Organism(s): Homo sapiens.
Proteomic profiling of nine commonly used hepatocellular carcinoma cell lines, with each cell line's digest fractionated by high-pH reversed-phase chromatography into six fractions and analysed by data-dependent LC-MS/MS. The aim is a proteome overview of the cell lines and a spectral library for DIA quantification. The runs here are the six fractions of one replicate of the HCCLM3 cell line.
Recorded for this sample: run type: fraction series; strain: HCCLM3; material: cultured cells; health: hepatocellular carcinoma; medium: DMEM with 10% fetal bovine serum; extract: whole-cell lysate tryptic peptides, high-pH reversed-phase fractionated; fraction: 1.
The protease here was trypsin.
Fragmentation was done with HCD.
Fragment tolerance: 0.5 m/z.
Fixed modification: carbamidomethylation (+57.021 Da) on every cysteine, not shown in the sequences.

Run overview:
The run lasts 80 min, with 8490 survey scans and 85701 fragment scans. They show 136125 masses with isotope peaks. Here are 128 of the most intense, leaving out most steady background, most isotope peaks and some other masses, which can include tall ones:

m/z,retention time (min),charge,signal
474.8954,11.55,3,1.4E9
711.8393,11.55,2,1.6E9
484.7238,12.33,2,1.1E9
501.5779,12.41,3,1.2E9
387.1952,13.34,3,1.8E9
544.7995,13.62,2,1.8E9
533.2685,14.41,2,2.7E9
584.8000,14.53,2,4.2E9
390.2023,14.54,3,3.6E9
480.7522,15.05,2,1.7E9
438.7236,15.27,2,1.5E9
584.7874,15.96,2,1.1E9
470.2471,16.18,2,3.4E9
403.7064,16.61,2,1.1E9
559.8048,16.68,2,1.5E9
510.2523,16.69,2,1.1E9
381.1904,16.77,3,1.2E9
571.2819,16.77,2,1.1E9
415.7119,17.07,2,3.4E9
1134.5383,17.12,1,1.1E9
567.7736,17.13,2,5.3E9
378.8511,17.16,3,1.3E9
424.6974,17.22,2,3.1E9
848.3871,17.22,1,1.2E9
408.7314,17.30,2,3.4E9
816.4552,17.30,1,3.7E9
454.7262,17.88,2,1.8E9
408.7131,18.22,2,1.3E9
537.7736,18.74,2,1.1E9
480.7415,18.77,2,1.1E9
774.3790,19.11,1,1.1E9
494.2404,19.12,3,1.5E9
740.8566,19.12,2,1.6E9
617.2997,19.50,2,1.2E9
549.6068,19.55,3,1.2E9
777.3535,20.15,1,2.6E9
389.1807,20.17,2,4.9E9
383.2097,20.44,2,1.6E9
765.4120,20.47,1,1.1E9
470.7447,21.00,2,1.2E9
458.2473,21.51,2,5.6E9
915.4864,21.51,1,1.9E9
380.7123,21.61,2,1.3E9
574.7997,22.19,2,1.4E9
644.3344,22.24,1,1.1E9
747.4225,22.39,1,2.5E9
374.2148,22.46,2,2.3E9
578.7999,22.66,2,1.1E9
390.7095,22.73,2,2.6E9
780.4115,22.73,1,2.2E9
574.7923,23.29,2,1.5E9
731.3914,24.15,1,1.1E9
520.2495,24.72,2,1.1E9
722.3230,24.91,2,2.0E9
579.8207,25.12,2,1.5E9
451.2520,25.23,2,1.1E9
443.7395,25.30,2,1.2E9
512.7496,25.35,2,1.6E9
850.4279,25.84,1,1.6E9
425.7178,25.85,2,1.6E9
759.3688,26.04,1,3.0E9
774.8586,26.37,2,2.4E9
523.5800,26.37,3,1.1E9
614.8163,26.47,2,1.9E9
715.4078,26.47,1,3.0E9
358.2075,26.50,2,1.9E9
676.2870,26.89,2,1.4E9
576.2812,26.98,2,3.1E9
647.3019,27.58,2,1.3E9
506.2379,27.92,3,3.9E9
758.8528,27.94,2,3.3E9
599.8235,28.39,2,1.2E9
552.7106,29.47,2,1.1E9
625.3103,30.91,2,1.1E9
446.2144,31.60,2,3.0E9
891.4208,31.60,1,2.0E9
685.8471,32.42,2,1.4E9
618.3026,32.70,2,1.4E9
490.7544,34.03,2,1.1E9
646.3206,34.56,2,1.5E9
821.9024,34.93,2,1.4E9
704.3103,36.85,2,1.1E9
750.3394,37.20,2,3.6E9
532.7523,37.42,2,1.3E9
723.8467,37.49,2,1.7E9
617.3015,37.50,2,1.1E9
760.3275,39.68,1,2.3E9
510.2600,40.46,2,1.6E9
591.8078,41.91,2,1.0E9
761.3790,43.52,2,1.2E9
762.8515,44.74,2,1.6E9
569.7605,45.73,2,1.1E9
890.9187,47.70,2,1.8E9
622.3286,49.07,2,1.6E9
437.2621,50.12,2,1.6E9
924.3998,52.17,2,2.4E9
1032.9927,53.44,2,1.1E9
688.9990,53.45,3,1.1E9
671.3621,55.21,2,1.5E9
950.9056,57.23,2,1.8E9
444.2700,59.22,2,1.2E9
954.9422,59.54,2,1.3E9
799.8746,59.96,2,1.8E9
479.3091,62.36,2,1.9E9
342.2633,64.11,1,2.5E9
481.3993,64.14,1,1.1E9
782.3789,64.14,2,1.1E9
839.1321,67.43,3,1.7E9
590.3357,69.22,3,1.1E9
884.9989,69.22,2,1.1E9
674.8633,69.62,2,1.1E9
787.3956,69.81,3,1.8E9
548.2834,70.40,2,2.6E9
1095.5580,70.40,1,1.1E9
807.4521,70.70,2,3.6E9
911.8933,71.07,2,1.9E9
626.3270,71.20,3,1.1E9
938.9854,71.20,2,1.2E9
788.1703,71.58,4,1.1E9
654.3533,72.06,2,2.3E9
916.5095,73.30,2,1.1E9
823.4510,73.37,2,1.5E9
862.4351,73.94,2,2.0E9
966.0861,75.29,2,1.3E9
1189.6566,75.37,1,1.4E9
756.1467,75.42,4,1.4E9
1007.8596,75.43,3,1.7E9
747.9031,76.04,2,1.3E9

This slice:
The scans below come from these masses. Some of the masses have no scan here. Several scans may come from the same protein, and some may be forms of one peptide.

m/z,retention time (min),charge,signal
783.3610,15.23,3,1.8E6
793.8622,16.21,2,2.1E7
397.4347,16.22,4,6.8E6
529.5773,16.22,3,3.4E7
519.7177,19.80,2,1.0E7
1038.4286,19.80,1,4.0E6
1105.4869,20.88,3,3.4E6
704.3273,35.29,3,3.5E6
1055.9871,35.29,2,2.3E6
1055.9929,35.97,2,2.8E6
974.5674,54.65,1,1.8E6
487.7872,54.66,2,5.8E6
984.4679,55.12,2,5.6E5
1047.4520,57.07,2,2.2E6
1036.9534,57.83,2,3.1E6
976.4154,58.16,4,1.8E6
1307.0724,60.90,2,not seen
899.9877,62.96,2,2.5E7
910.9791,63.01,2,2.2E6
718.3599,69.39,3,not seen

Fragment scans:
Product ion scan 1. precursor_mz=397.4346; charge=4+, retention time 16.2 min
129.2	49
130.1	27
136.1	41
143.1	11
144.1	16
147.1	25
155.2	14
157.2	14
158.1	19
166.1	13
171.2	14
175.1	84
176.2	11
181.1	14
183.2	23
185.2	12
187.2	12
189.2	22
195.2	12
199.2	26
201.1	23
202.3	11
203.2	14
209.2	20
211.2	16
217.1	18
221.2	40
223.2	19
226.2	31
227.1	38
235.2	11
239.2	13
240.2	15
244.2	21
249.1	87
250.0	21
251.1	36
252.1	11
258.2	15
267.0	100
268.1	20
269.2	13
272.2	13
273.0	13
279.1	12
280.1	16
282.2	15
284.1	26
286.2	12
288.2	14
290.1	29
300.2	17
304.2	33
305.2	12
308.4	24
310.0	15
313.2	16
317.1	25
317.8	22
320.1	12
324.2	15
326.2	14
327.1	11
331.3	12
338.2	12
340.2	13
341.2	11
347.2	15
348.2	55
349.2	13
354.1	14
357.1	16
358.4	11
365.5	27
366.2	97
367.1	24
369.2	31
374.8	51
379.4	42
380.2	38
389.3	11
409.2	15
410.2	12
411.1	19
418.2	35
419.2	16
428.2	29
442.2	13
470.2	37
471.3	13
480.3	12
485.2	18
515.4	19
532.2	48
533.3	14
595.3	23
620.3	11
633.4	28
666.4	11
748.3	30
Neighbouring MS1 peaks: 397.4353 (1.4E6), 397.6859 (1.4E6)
Assignments: 175.1: y1, 290.1: y2, 418.2: y3, 532.2: y4, 748.3: y6, 374.8: y6²⁺, 267.0: b2, 366.2: b3, 158.1: y1-NH3, 338.2: a3, 249.1: b4²⁺ or b2-H2O, 367.1: b3 13C, 533.3: y4 13C
Peptide: EHVMNEVDTNKDR, near certain
Protein: Nucleobindin-2 (NUCB2, P80303)

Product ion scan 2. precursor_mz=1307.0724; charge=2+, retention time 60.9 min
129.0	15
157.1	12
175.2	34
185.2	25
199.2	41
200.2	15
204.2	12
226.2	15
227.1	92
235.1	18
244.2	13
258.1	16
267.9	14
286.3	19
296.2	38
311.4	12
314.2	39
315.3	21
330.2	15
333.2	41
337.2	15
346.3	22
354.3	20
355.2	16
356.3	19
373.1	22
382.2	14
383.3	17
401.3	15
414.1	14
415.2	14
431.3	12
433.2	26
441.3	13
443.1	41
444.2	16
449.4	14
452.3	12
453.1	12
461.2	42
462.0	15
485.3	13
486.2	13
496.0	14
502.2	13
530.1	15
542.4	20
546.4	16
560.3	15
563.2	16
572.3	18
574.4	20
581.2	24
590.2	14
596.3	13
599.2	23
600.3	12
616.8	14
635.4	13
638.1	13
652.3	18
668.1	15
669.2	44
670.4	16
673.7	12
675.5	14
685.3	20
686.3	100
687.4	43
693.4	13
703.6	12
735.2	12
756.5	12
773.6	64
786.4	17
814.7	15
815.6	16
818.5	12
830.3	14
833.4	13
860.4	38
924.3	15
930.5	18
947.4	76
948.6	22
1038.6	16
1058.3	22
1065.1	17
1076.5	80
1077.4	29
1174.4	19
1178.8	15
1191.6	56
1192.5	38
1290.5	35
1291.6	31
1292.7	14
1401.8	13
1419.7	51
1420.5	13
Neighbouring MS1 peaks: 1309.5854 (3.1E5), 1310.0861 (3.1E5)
Assignments: 175.2: y1, 333.2: y3, 461.2: y4, 686.3: y6, 773.6: y7, 860.4: y8, 947.4: y9, 1076.5: y10, 1191.6: y11, 1290.5: y12, 1419.7: y13, 572.3: y5-NH3, 199.2: b2-H2O, 373.1: b4-H2O, 599.2: b6-H2O, 833.4: b8-H2O, 687.4: y6 13C, 1077.4: y10 13C, 1192.5: y11 13C, 1291.6: y12 13C, 1420.5: y13 13C
Peptide: ESSSPESFITEEVDESSSPQQGTR, near certain
Protein: E3 ubiquitin-protein ligase MGRN1 (MGRN1, O60291)

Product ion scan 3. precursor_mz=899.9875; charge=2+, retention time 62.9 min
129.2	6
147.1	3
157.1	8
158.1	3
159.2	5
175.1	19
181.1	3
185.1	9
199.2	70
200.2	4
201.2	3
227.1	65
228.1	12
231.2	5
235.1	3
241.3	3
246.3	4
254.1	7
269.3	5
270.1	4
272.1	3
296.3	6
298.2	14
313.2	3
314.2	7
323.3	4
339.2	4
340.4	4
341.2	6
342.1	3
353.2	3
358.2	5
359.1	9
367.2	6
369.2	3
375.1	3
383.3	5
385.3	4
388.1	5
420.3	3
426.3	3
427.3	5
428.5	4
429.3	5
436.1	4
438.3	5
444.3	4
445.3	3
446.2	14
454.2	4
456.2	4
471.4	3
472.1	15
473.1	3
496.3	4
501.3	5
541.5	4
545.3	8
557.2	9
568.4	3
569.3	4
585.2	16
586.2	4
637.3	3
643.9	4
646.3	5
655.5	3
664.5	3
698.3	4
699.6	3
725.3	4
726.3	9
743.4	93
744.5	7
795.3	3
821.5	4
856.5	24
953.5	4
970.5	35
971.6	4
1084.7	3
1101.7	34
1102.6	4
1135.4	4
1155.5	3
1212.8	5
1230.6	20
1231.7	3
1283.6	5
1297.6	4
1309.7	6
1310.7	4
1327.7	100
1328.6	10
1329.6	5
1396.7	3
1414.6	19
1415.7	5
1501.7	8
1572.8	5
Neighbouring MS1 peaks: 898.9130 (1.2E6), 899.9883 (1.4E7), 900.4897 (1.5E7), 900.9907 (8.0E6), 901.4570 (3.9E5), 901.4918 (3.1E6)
Assignments: 175.1: y1, 359.1: y3, 446.2: y4, 545.3: y5, 646.3: y6, 743.4: y7, 856.5: y8, 970.5: y9, 1101.7: y10, 1230.6: y11, 1327.7: y12, 1414.6: y13, 1501.7: y14, 1572.8: y15, 227.1: b2, 298.2: b3, 385.3: b4, 472.1: b5, 569.3: b6, 698.3: b7, 157.1: y1-H2O, 341.2: y3-H2O, 725.3: y7-H2O, 726.3: y7-NH3, 953.5: y9-NH3, 1309.7: y12-H2O, 1396.7: y13-H2O, 367.2: b4-H2O, 454.2: b5-H2O, 199.2: a2, 444.3: a5, 473.1: b5 13C, 744.5: y7 13C, 971.6: y9 13C, 1102.6: y10 13C, 1231.7: y11 13C, 1328.6: y12 13C, 1415.7: y13 13C
Peptide: IIASSPEMNLPTVSALR, near certain
Protein: Pyrroline-5-carboxylate reductase 2 (PYCR2, Q96C36)

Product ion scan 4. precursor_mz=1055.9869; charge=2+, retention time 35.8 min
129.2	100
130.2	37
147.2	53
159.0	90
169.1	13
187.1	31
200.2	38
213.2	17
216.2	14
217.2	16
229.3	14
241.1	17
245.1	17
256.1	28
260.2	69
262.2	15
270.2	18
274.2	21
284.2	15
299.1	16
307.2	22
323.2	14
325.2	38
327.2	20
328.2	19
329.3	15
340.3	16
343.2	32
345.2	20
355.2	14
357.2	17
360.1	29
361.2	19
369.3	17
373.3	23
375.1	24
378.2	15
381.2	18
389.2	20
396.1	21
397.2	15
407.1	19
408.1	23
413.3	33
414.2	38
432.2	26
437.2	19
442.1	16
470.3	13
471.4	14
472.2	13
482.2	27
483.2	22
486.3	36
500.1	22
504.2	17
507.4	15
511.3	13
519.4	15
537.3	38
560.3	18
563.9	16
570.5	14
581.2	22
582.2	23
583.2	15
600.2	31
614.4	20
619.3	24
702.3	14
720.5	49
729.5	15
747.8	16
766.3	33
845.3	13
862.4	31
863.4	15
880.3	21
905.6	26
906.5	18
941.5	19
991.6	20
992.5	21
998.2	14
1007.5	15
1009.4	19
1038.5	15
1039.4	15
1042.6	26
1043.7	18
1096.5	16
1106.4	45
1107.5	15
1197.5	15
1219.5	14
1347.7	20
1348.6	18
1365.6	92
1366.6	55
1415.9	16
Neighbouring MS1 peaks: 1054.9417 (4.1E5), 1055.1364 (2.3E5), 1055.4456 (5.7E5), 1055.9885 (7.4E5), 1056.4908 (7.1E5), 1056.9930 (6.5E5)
Assignments: 147.2: y1, 260.2: y2, 375.1: y3, 504.2: y4, 619.3: y5, 766.3: y6, 880.3: y7, 1009.4: y8, 1096.5: y9, 1197.5: y10, 1365.6: y12, 187.1: b2, 274.2: b3, 389.2: b4, 129.2: y1-H2O, 357.2: y3-H2O, 486.3: y4-H2O, 169.1: b2-H2O, 256.1: b3-H2O, 600.2: b7-H2O, 159.0: a2, 862.4: y16²⁺ or y7-H2O, 1366.6: y12 13C
Peptide: SVSN[+0.9840]GTAKPATSENFDEDLK, very likely
Protein: Transmembrane protein 87B (TMEM87B, Q96K49)

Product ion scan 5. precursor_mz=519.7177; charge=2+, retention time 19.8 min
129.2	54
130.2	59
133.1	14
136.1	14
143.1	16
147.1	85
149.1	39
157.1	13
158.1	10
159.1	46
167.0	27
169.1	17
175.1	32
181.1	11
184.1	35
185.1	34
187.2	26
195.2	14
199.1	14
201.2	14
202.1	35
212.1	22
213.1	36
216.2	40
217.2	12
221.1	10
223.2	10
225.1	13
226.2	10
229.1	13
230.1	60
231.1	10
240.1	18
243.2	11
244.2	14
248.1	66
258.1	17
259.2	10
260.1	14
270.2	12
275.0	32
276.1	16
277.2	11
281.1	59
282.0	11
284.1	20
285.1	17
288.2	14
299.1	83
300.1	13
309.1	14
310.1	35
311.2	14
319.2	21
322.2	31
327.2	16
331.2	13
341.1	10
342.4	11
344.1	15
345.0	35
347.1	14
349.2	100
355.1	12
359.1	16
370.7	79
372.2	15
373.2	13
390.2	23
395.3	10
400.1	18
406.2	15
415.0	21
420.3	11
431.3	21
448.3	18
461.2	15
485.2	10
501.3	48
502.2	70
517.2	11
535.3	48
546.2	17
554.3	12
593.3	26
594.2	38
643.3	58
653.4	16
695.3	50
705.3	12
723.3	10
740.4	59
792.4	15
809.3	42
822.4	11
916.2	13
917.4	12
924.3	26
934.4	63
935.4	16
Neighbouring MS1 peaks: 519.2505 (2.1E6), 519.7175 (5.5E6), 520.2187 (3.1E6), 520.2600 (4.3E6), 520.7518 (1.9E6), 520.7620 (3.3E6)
Assignments: 147.1: y1, 248.1: y2, 349.2: y3, 535.3: y4, 695.3: y5, 809.3: y6, 924.3: y7, 230.1: b2, 344.1: b3, 129.2: y1-H2O, 517.2: y4-H2O, 212.1: b2-H2O, 327.2: b3-NH3, 202.1: a2, 159.1: imm. W
Peptide: NDNCWTTK, near certain
Protein: Transmembrane protein 87B (TMEM87B, Q96K49)

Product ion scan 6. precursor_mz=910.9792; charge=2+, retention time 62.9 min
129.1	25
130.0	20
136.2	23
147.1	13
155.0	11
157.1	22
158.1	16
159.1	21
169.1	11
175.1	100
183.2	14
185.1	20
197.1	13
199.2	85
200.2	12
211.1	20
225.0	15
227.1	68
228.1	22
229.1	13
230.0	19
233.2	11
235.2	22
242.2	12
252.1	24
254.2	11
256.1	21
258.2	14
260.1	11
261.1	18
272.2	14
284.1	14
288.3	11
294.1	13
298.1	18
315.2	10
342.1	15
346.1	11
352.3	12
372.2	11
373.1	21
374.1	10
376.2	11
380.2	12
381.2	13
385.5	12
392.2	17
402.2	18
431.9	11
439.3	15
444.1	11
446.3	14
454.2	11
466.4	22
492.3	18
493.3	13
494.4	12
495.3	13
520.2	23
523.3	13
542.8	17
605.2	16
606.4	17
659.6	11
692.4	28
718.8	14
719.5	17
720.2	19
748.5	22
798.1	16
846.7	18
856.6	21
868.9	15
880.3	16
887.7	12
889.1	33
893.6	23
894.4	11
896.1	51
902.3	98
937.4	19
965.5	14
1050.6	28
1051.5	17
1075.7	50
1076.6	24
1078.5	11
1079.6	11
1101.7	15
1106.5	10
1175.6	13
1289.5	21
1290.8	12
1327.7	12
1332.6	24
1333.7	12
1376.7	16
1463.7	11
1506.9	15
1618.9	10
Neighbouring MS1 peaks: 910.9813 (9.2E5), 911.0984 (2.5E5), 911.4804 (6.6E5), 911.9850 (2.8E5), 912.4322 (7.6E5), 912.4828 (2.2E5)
Assignments: -
Peptide: not identified

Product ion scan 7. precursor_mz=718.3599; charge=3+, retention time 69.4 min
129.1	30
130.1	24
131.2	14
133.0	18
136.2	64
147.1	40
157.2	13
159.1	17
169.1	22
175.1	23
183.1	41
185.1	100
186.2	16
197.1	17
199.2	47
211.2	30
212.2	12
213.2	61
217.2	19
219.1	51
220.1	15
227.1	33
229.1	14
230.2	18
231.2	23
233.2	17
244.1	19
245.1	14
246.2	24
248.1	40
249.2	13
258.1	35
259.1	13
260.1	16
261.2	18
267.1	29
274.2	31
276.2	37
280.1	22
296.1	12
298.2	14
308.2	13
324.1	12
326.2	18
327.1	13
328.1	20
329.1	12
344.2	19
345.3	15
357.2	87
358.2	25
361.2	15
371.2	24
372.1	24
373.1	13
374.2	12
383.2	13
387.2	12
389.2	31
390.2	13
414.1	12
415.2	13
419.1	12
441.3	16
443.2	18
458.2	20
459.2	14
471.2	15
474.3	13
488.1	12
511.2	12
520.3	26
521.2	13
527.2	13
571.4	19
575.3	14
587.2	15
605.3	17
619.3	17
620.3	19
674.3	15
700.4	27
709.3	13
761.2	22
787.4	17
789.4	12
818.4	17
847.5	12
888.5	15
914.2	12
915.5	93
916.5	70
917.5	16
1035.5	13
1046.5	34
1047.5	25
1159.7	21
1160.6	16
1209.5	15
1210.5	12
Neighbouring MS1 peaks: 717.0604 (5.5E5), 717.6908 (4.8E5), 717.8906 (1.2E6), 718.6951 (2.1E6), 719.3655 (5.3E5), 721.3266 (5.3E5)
Assignments: -
Peptide: no confident match

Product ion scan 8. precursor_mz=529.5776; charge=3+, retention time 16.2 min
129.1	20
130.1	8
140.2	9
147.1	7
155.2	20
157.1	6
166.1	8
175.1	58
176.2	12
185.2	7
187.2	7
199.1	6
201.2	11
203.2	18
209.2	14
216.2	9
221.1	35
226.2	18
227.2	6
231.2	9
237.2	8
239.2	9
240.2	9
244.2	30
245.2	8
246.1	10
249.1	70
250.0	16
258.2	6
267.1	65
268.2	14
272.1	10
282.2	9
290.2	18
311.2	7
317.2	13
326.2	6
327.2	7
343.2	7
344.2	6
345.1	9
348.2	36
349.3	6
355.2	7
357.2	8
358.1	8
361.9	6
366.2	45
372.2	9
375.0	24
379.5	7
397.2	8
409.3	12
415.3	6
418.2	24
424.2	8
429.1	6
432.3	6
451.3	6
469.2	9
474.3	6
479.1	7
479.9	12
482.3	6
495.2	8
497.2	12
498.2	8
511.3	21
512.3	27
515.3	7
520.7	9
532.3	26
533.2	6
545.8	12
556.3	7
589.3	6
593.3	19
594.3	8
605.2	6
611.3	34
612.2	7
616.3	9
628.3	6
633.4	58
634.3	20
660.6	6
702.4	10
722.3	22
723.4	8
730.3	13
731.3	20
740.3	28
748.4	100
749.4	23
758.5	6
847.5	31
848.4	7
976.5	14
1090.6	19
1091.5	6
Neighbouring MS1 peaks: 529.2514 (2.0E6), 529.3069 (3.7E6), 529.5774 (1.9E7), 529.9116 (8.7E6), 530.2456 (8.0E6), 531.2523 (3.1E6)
Same neutral mass as scan 1, at another charge and at about the same time. Shared peaks include that scan's b2, b3, y1, y2, y3, y4, y6 and y6²⁺.
Assignments: 175.1: y1, 290.2: y2, 418.2: y3, 532.3: y4, 633.4: y5, 317.2: y5²⁺, 748.4: y6, 375.0: y6²⁺, 847.5: y7, 424.2: y7²⁺, 976.5: y8, 1090.6: y9, 545.8: y9²⁺, 267.1: b2, 366.2: b3, 497.2: b4, 740.3: b6, 157.1: y1-H2O, 272.1: y2-H2O, 515.3: y4-NH3, 731.3: y6-NH3, 348.2: b3-H2O, 593.3: b5-H2O, 722.3: b6-H2O, 239.2: a2, 249.1: b4²⁺ or b2-H2O, 611.3: b5 or y10²⁺, 533.2: y4 13C, 634.3: y5 13C, 723.4: b6-H2O 13C, 749.4: y6 13C, 848.4: y7 13C, 1091.5: y9 13C
Peptide: EHVMNEVDTNKDR, near certain
Protein: Nucleobindin-2 (NUCB2, P80303)

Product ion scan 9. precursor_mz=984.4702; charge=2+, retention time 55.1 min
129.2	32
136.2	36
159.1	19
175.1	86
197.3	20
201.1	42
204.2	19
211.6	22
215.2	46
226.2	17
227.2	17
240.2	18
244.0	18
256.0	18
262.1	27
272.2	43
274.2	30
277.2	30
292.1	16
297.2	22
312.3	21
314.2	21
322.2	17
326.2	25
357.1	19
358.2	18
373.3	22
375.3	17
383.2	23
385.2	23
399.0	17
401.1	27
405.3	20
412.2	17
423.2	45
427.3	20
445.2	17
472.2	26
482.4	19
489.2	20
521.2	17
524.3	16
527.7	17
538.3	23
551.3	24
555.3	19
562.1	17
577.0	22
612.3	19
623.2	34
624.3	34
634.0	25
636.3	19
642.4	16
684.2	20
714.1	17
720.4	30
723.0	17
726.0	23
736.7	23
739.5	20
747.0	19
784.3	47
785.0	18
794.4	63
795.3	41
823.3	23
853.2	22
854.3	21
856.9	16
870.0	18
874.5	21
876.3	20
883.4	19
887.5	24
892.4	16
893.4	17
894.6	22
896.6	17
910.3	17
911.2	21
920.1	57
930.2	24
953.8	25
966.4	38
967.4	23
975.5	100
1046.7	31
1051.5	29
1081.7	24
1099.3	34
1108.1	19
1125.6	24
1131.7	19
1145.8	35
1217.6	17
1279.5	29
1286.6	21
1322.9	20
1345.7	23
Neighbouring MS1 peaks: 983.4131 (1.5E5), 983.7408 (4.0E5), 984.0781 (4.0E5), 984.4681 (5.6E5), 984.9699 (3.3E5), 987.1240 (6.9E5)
Assignments: 175.1: y1, 1046.7: y9, 1145.8: y10, 784.3: y14²⁺, 920.1: y17²⁺, 201.1: b2, 272.2: b3, 401.1: b4, 472.2: b5, 823.3: b8, 1217.6: b12, 383.2: b4-H2O, 373.3: a4, 623.2: b6 or y5, 1345.7: y12 or b13, 975.5: prec-H2O²⁺, 136.2: imm. Y
Peptide: EAAEAEAEVPVVQYVGER with a sodium ion in place of a proton (+21.982 Da) (unlocalised), very likely
Protein: RCC1-like G exchanging factor-like protein (RCC1L, Q96I51)

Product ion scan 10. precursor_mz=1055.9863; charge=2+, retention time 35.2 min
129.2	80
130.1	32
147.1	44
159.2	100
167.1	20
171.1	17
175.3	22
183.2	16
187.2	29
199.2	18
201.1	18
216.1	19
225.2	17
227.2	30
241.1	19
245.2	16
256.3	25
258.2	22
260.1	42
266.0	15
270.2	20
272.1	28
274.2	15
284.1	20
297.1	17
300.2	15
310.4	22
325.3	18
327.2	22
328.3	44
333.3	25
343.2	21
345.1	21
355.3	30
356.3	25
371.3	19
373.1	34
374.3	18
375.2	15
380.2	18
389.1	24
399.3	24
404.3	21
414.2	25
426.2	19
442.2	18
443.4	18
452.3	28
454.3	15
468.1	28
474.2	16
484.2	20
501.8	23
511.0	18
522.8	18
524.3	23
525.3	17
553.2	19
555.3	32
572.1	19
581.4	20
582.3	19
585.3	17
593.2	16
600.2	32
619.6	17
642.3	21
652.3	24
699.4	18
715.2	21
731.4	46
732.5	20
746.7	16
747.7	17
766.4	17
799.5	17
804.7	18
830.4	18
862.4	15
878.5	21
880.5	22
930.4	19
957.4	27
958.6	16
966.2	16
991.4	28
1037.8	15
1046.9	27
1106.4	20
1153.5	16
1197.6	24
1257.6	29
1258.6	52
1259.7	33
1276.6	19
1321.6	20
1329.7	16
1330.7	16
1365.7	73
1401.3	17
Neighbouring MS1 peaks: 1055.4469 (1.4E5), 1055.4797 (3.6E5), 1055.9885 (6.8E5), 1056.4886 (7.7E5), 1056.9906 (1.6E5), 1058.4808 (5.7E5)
Same precursor as scan 4. The peaks in common include that scan's b3, b4, y1, y2, y6, y7, y10 and y12.
Assignments: 147.1: y1, 260.1: y2, 766.4: y6, 880.5: y7, 1197.6: y10, 1365.7: y12, 187.2: b2, 274.2: b3, 389.1: b4, 129.2: y1-H2O, 991.4: y8-H2O, 371.3: b4-H2O, 600.2: b7-H2O, 159.2: a2, 1046.9: prec-H2O²⁺
Peptide: SVSN[+0.9840]GTAKPATSENFDEDLK, very likely
Protein: Transmembrane protein 87B (TMEM87B, Q96K49)

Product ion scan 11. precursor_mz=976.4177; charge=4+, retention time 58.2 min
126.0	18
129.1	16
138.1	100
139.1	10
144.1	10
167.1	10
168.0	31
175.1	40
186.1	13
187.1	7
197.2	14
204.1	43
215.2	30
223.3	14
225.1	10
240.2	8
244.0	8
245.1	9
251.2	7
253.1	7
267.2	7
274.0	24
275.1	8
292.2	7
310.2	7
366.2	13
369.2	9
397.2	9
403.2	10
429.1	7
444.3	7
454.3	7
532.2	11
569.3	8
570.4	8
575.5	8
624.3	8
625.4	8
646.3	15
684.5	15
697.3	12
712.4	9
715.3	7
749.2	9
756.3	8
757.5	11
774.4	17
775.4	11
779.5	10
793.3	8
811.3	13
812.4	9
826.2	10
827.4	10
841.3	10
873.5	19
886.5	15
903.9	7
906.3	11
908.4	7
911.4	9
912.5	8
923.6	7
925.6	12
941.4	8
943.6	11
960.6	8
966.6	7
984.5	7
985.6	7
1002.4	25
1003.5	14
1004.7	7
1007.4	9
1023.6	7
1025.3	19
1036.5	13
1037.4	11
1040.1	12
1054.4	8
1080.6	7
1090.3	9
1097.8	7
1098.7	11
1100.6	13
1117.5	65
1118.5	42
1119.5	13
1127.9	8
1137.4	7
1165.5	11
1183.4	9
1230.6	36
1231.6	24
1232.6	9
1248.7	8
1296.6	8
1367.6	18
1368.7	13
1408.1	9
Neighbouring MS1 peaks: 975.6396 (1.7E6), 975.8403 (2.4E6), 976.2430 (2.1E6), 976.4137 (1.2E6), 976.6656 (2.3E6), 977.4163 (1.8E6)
Assignments: -
Peptide: unassigned

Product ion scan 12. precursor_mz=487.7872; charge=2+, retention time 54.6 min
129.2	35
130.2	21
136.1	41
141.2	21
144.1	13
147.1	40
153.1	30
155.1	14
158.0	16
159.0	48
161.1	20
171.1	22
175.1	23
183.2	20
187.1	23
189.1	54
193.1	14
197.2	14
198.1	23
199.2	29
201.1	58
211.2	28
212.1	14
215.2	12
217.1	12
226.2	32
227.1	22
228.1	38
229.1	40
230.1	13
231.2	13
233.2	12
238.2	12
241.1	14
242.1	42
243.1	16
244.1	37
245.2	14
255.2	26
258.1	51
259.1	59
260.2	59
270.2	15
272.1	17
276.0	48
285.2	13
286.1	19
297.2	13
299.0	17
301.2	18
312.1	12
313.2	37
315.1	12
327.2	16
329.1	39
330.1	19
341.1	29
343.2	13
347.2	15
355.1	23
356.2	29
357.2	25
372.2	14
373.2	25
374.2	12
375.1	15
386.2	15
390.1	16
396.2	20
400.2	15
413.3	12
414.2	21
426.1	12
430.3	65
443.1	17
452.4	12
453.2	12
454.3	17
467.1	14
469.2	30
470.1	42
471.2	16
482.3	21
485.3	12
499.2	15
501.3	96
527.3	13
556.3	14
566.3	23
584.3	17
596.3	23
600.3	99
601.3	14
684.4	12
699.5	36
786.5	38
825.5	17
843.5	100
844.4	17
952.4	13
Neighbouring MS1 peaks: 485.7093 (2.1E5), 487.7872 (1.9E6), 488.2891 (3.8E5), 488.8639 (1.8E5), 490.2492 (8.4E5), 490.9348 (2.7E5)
Assignments: 147.1: y1, 260.2: y2, 373.2: y3, 430.3: y4, 501.3: y5, 600.3: y6, 699.5: y7, 786.5: y8, 843.5: y9, 189.1: b2, 276.0: b3, 375.1: b4, 129.2: y1-H2O, 242.1: y2-H2O, 825.5: y9-H2O, 171.1: b2-H2O, 258.1: b3-H2O, 527.3: b6-H2O, 584.3: b7-H2O, 161.1: a2, 347.2: a4, 413.3: y4-NH3 or y9-H2O²⁺, 601.3: y6 13C, 844.4: y9 13C
Peptide: MGSVVAGLLK, near certain
Protein: Complex I assembly factor ACAD9, mitochondrial (ACAD9, Q9H845)

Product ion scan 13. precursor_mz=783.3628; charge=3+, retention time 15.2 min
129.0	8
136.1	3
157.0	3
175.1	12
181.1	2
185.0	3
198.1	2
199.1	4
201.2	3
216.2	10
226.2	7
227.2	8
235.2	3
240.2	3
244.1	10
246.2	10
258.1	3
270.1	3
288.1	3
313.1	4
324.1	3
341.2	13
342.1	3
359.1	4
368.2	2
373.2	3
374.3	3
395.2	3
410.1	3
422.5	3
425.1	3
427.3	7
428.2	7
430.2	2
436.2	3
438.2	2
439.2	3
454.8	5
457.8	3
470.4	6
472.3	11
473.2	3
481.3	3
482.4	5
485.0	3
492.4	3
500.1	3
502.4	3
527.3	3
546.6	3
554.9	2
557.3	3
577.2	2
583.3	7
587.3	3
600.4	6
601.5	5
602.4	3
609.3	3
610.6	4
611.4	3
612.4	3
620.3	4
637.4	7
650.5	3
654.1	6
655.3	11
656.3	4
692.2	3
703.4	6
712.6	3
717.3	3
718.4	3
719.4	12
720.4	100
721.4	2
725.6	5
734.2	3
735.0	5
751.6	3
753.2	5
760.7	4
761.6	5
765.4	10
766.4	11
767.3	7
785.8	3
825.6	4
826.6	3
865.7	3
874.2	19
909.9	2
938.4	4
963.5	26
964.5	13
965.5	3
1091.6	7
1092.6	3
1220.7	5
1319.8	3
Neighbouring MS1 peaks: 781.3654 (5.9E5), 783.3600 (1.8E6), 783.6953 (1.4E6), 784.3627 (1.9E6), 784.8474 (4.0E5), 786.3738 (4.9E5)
Assignments: 175.1: y1, 246.2: y2, 472.3: y4, 600.4: y5, 963.5: y8, 1091.6: y9, 1220.7: y10, 1319.8: y11, 244.1: b2, 359.1: b3, 341.2: b3-H2O, 216.2: a2, 964.5: y8 13C, 1092.6: y9 13C
Peptide: NEDNGAPEN[+0.9840]SVEKPHEKPEAR, likely
Protein: La-related protein 4 (LARP4, Q71RC2), if the peptide is right

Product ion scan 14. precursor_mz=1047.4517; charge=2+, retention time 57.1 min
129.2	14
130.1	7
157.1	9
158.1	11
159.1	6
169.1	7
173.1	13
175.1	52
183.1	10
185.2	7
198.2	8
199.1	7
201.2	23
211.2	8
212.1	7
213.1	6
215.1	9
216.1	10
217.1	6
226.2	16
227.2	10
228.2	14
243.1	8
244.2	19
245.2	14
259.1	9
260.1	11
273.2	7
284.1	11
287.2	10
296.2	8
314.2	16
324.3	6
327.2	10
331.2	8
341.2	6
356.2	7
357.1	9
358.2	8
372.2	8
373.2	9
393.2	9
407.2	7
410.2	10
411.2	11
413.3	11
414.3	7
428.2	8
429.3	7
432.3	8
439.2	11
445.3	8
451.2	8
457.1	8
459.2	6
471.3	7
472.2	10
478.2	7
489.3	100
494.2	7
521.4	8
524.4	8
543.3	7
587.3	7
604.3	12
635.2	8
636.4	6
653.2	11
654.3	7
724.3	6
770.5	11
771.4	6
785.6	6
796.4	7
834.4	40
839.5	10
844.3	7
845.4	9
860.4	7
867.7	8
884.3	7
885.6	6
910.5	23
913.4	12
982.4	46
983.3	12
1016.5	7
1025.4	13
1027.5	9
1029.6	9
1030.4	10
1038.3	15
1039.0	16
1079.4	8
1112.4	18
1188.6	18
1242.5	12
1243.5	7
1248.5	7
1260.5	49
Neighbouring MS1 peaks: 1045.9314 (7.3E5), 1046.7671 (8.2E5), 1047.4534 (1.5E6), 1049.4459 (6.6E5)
Assignments: 175.1: y1, 331.2: y3, 432.3: y4, 489.3: y5, 604.3: y6, 834.4: y8, 1112.4: y10, 201.2: b2, 314.2: b3, 428.2: b4, 845.4: b8, 982.4: b9, 1260.5: b11, 157.1: y1-H2O, 158.1: y1-NH3, 471.3: y5-H2O, 472.2: y5-NH3, 587.3: y6-NH3, 183.1: b2-H2O, 296.2: b3-H2O, 410.2: b4-H2O, 411.2: b4-NH3, 1242.5: b11-H2O, 173.1: a2, 983.3: b9 13C
Peptide: EALNVFGNDYDTEDGTGVR + a sodium ion in place of a proton (+21.982 Da) (site open), very likely
Protein: UDP-glucose 4-epimerase (GALE, Q14376)

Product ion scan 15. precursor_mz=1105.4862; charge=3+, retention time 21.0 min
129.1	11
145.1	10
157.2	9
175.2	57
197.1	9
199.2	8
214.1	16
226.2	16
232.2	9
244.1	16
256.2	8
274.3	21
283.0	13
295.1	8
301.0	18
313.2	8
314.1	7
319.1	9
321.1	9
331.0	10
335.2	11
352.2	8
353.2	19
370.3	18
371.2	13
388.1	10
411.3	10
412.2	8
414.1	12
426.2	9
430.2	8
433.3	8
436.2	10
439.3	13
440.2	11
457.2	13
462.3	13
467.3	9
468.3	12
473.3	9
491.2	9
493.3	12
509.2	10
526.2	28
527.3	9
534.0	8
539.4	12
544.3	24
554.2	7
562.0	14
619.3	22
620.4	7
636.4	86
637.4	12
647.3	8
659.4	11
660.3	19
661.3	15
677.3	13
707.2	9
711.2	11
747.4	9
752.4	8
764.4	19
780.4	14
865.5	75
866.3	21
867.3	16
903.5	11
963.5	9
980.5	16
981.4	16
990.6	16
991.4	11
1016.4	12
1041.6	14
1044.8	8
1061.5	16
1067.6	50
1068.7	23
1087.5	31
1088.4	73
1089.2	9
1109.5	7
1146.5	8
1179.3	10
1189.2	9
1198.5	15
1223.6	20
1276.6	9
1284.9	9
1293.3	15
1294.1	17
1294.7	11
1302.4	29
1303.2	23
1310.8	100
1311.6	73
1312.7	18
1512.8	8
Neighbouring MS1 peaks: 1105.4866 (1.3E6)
Assignments: 175.2: y1, 274.3: y2, 411.3: y3, 468.3: y4, 539.4: y5, 636.4: y6, 764.4: y7, 865.5: y8, 433.3: y8²⁺, 980.5: y9, 1067.6: y10, 1223.6: y12, 1310.8: y13, 1512.8: y15, 990.6: y19²⁺, 1198.5: y23²⁺, 145.1: b2, 232.2: b3, 319.1: b4, 493.3: b6, 780.4: b16²⁺, 157.2: y1-H2O, 256.2: y2-H2O, 747.4: y7-NH3, 963.5: y9-NH3, 214.1: b3-H2O, 637.4: y6 13C, 1068.7: y10 13C
Peptide: SGSSSSSIPESQSNHSN[+0.9840]QSDSGVSDTQPAGHVR, toss-up; else SGSSSSSIPESQSNHSNQ[+0.9840]SDSGVSDTQPAGHVR, long shot; else SGSSSSSIPESQSN[+0.9840]HSNQSDSGVSDTQPAGHVR, long shot; else SGSSSSSIPESQSNHSNQSDSGVSDTQPAGHVR picked at isotope +1, long shot
Protein: Ras-associated and pleckstrin homology domains-containing protein 1 (RAPH1, Q70E73)

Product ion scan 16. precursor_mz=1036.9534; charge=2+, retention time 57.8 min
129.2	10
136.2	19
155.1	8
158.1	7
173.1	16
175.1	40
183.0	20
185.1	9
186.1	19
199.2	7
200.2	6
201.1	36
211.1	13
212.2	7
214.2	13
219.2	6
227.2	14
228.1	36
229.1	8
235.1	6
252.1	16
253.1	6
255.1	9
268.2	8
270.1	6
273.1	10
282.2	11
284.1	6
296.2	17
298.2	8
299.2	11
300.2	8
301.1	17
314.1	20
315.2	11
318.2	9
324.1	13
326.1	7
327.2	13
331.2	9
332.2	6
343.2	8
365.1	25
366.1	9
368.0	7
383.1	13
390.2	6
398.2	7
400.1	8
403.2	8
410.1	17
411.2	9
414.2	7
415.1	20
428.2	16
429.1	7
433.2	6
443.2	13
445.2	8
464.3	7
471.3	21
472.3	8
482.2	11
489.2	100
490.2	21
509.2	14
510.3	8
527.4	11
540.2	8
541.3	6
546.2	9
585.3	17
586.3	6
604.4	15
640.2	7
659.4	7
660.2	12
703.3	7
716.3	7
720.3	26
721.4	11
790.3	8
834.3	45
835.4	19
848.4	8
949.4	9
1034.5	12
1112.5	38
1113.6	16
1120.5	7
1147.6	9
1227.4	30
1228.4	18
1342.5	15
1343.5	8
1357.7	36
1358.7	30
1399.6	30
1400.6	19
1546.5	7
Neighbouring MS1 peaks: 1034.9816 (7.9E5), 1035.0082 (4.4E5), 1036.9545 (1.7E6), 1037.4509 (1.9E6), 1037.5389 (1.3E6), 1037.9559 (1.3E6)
Against scan 14, the neutral mass is about 21.00 Da lighter. Recurring here: that scan's b3, b4, y1, y3, y5, y6, y8 and y10.
Assignments: 175.1: y1, 331.2: y3, 489.2: y5, 604.4: y6, 834.3: y8, 949.4: y9, 1112.5: y10, 1227.4: y11, 1342.5: y12, 1399.6: y13, 1546.5: y14, 201.1: b2, 314.1: b3, 428.2: b4, 527.4: b5, 158.1: y1-NH3, 414.2: y4-H2O, 471.3: y5-H2O, 716.3: y7-NH3, 183.0: b2-H2O, 296.2: b3-H2O, 410.1: b4-H2O, 509.2: b5-H2O, 173.1: a2, 400.1: a4, 703.3: a7, 136.2: imm. Y, 490.2: y5 13C, 835.4: y8 13C, 1113.6: y10 13C, 1228.4: y11 13C, 1343.5: y12 13C, 1400.6: y13 13C
Peptide: EALNVFGN[+0.9840]DYDTEDGTGVR, very likely
Protein: UDP-glucose 4-epimerase (GALE, Q14376)

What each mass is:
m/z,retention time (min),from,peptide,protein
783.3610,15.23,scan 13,NEDNGAPEN[+0.9840]SVEKPHEKPEAR (uncertain),"LARP4, if the peptide is right"
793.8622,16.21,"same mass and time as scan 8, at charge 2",EHVMNEVDTNKDR,NUCB2
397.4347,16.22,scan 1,EHVMNEVDTNKDR,NUCB2
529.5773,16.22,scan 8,EHVMNEVDTNKDR,NUCB2
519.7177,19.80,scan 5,NDNCWTTK,TMEM87B
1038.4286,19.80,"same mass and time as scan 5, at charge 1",NDNCWTTK,TMEM87B
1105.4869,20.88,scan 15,SGSSSSSIPESQSNHSN[+0.9840]QSDSGVSDTQPAGHVR (modification uncertain),RAPH1
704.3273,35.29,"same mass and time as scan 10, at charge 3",SVSN[+0.9840]GTAKPATSENFDEDLK,TMEM87B
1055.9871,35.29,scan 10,SVSN[+0.9840]GTAKPATSENFDEDLK,TMEM87B
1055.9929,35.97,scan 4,SVSN[+0.9840]GTAKPATSENFDEDLK,TMEM87B
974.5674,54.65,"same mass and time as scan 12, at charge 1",MGSVVAGLLK,ACAD9
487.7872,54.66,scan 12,MGSVVAGLLK,ACAD9
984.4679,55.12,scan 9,EAAEAEAEVPVVQYVGER with a sodium ion in place of a proton (+21.982 Da); the site is not settled,RCC1L
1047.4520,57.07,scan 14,"EALNVFGNDYDTEDGTGVR, carrying a sodium ion in place of a proton (+21.982 Da) at an undetermined site",GALE
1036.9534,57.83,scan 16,EALNVFGN[+0.9840]DYDTEDGTGVR,GALE
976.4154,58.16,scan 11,unknown,-
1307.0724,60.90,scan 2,ESSSPESFITEEVDESSSPQQGTR,MGRN1
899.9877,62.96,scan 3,IIASSPEMNLPTVSALR,PYCR2
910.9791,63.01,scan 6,unknown,-
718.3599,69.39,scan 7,unknown,-

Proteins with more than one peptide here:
- Scans 4, 5 and 10: 2 peptides of Transmembrane protein 87B (TMEM87B, Q96K49). These scans cover residues 126-133 and 494-513 of its 555 residues.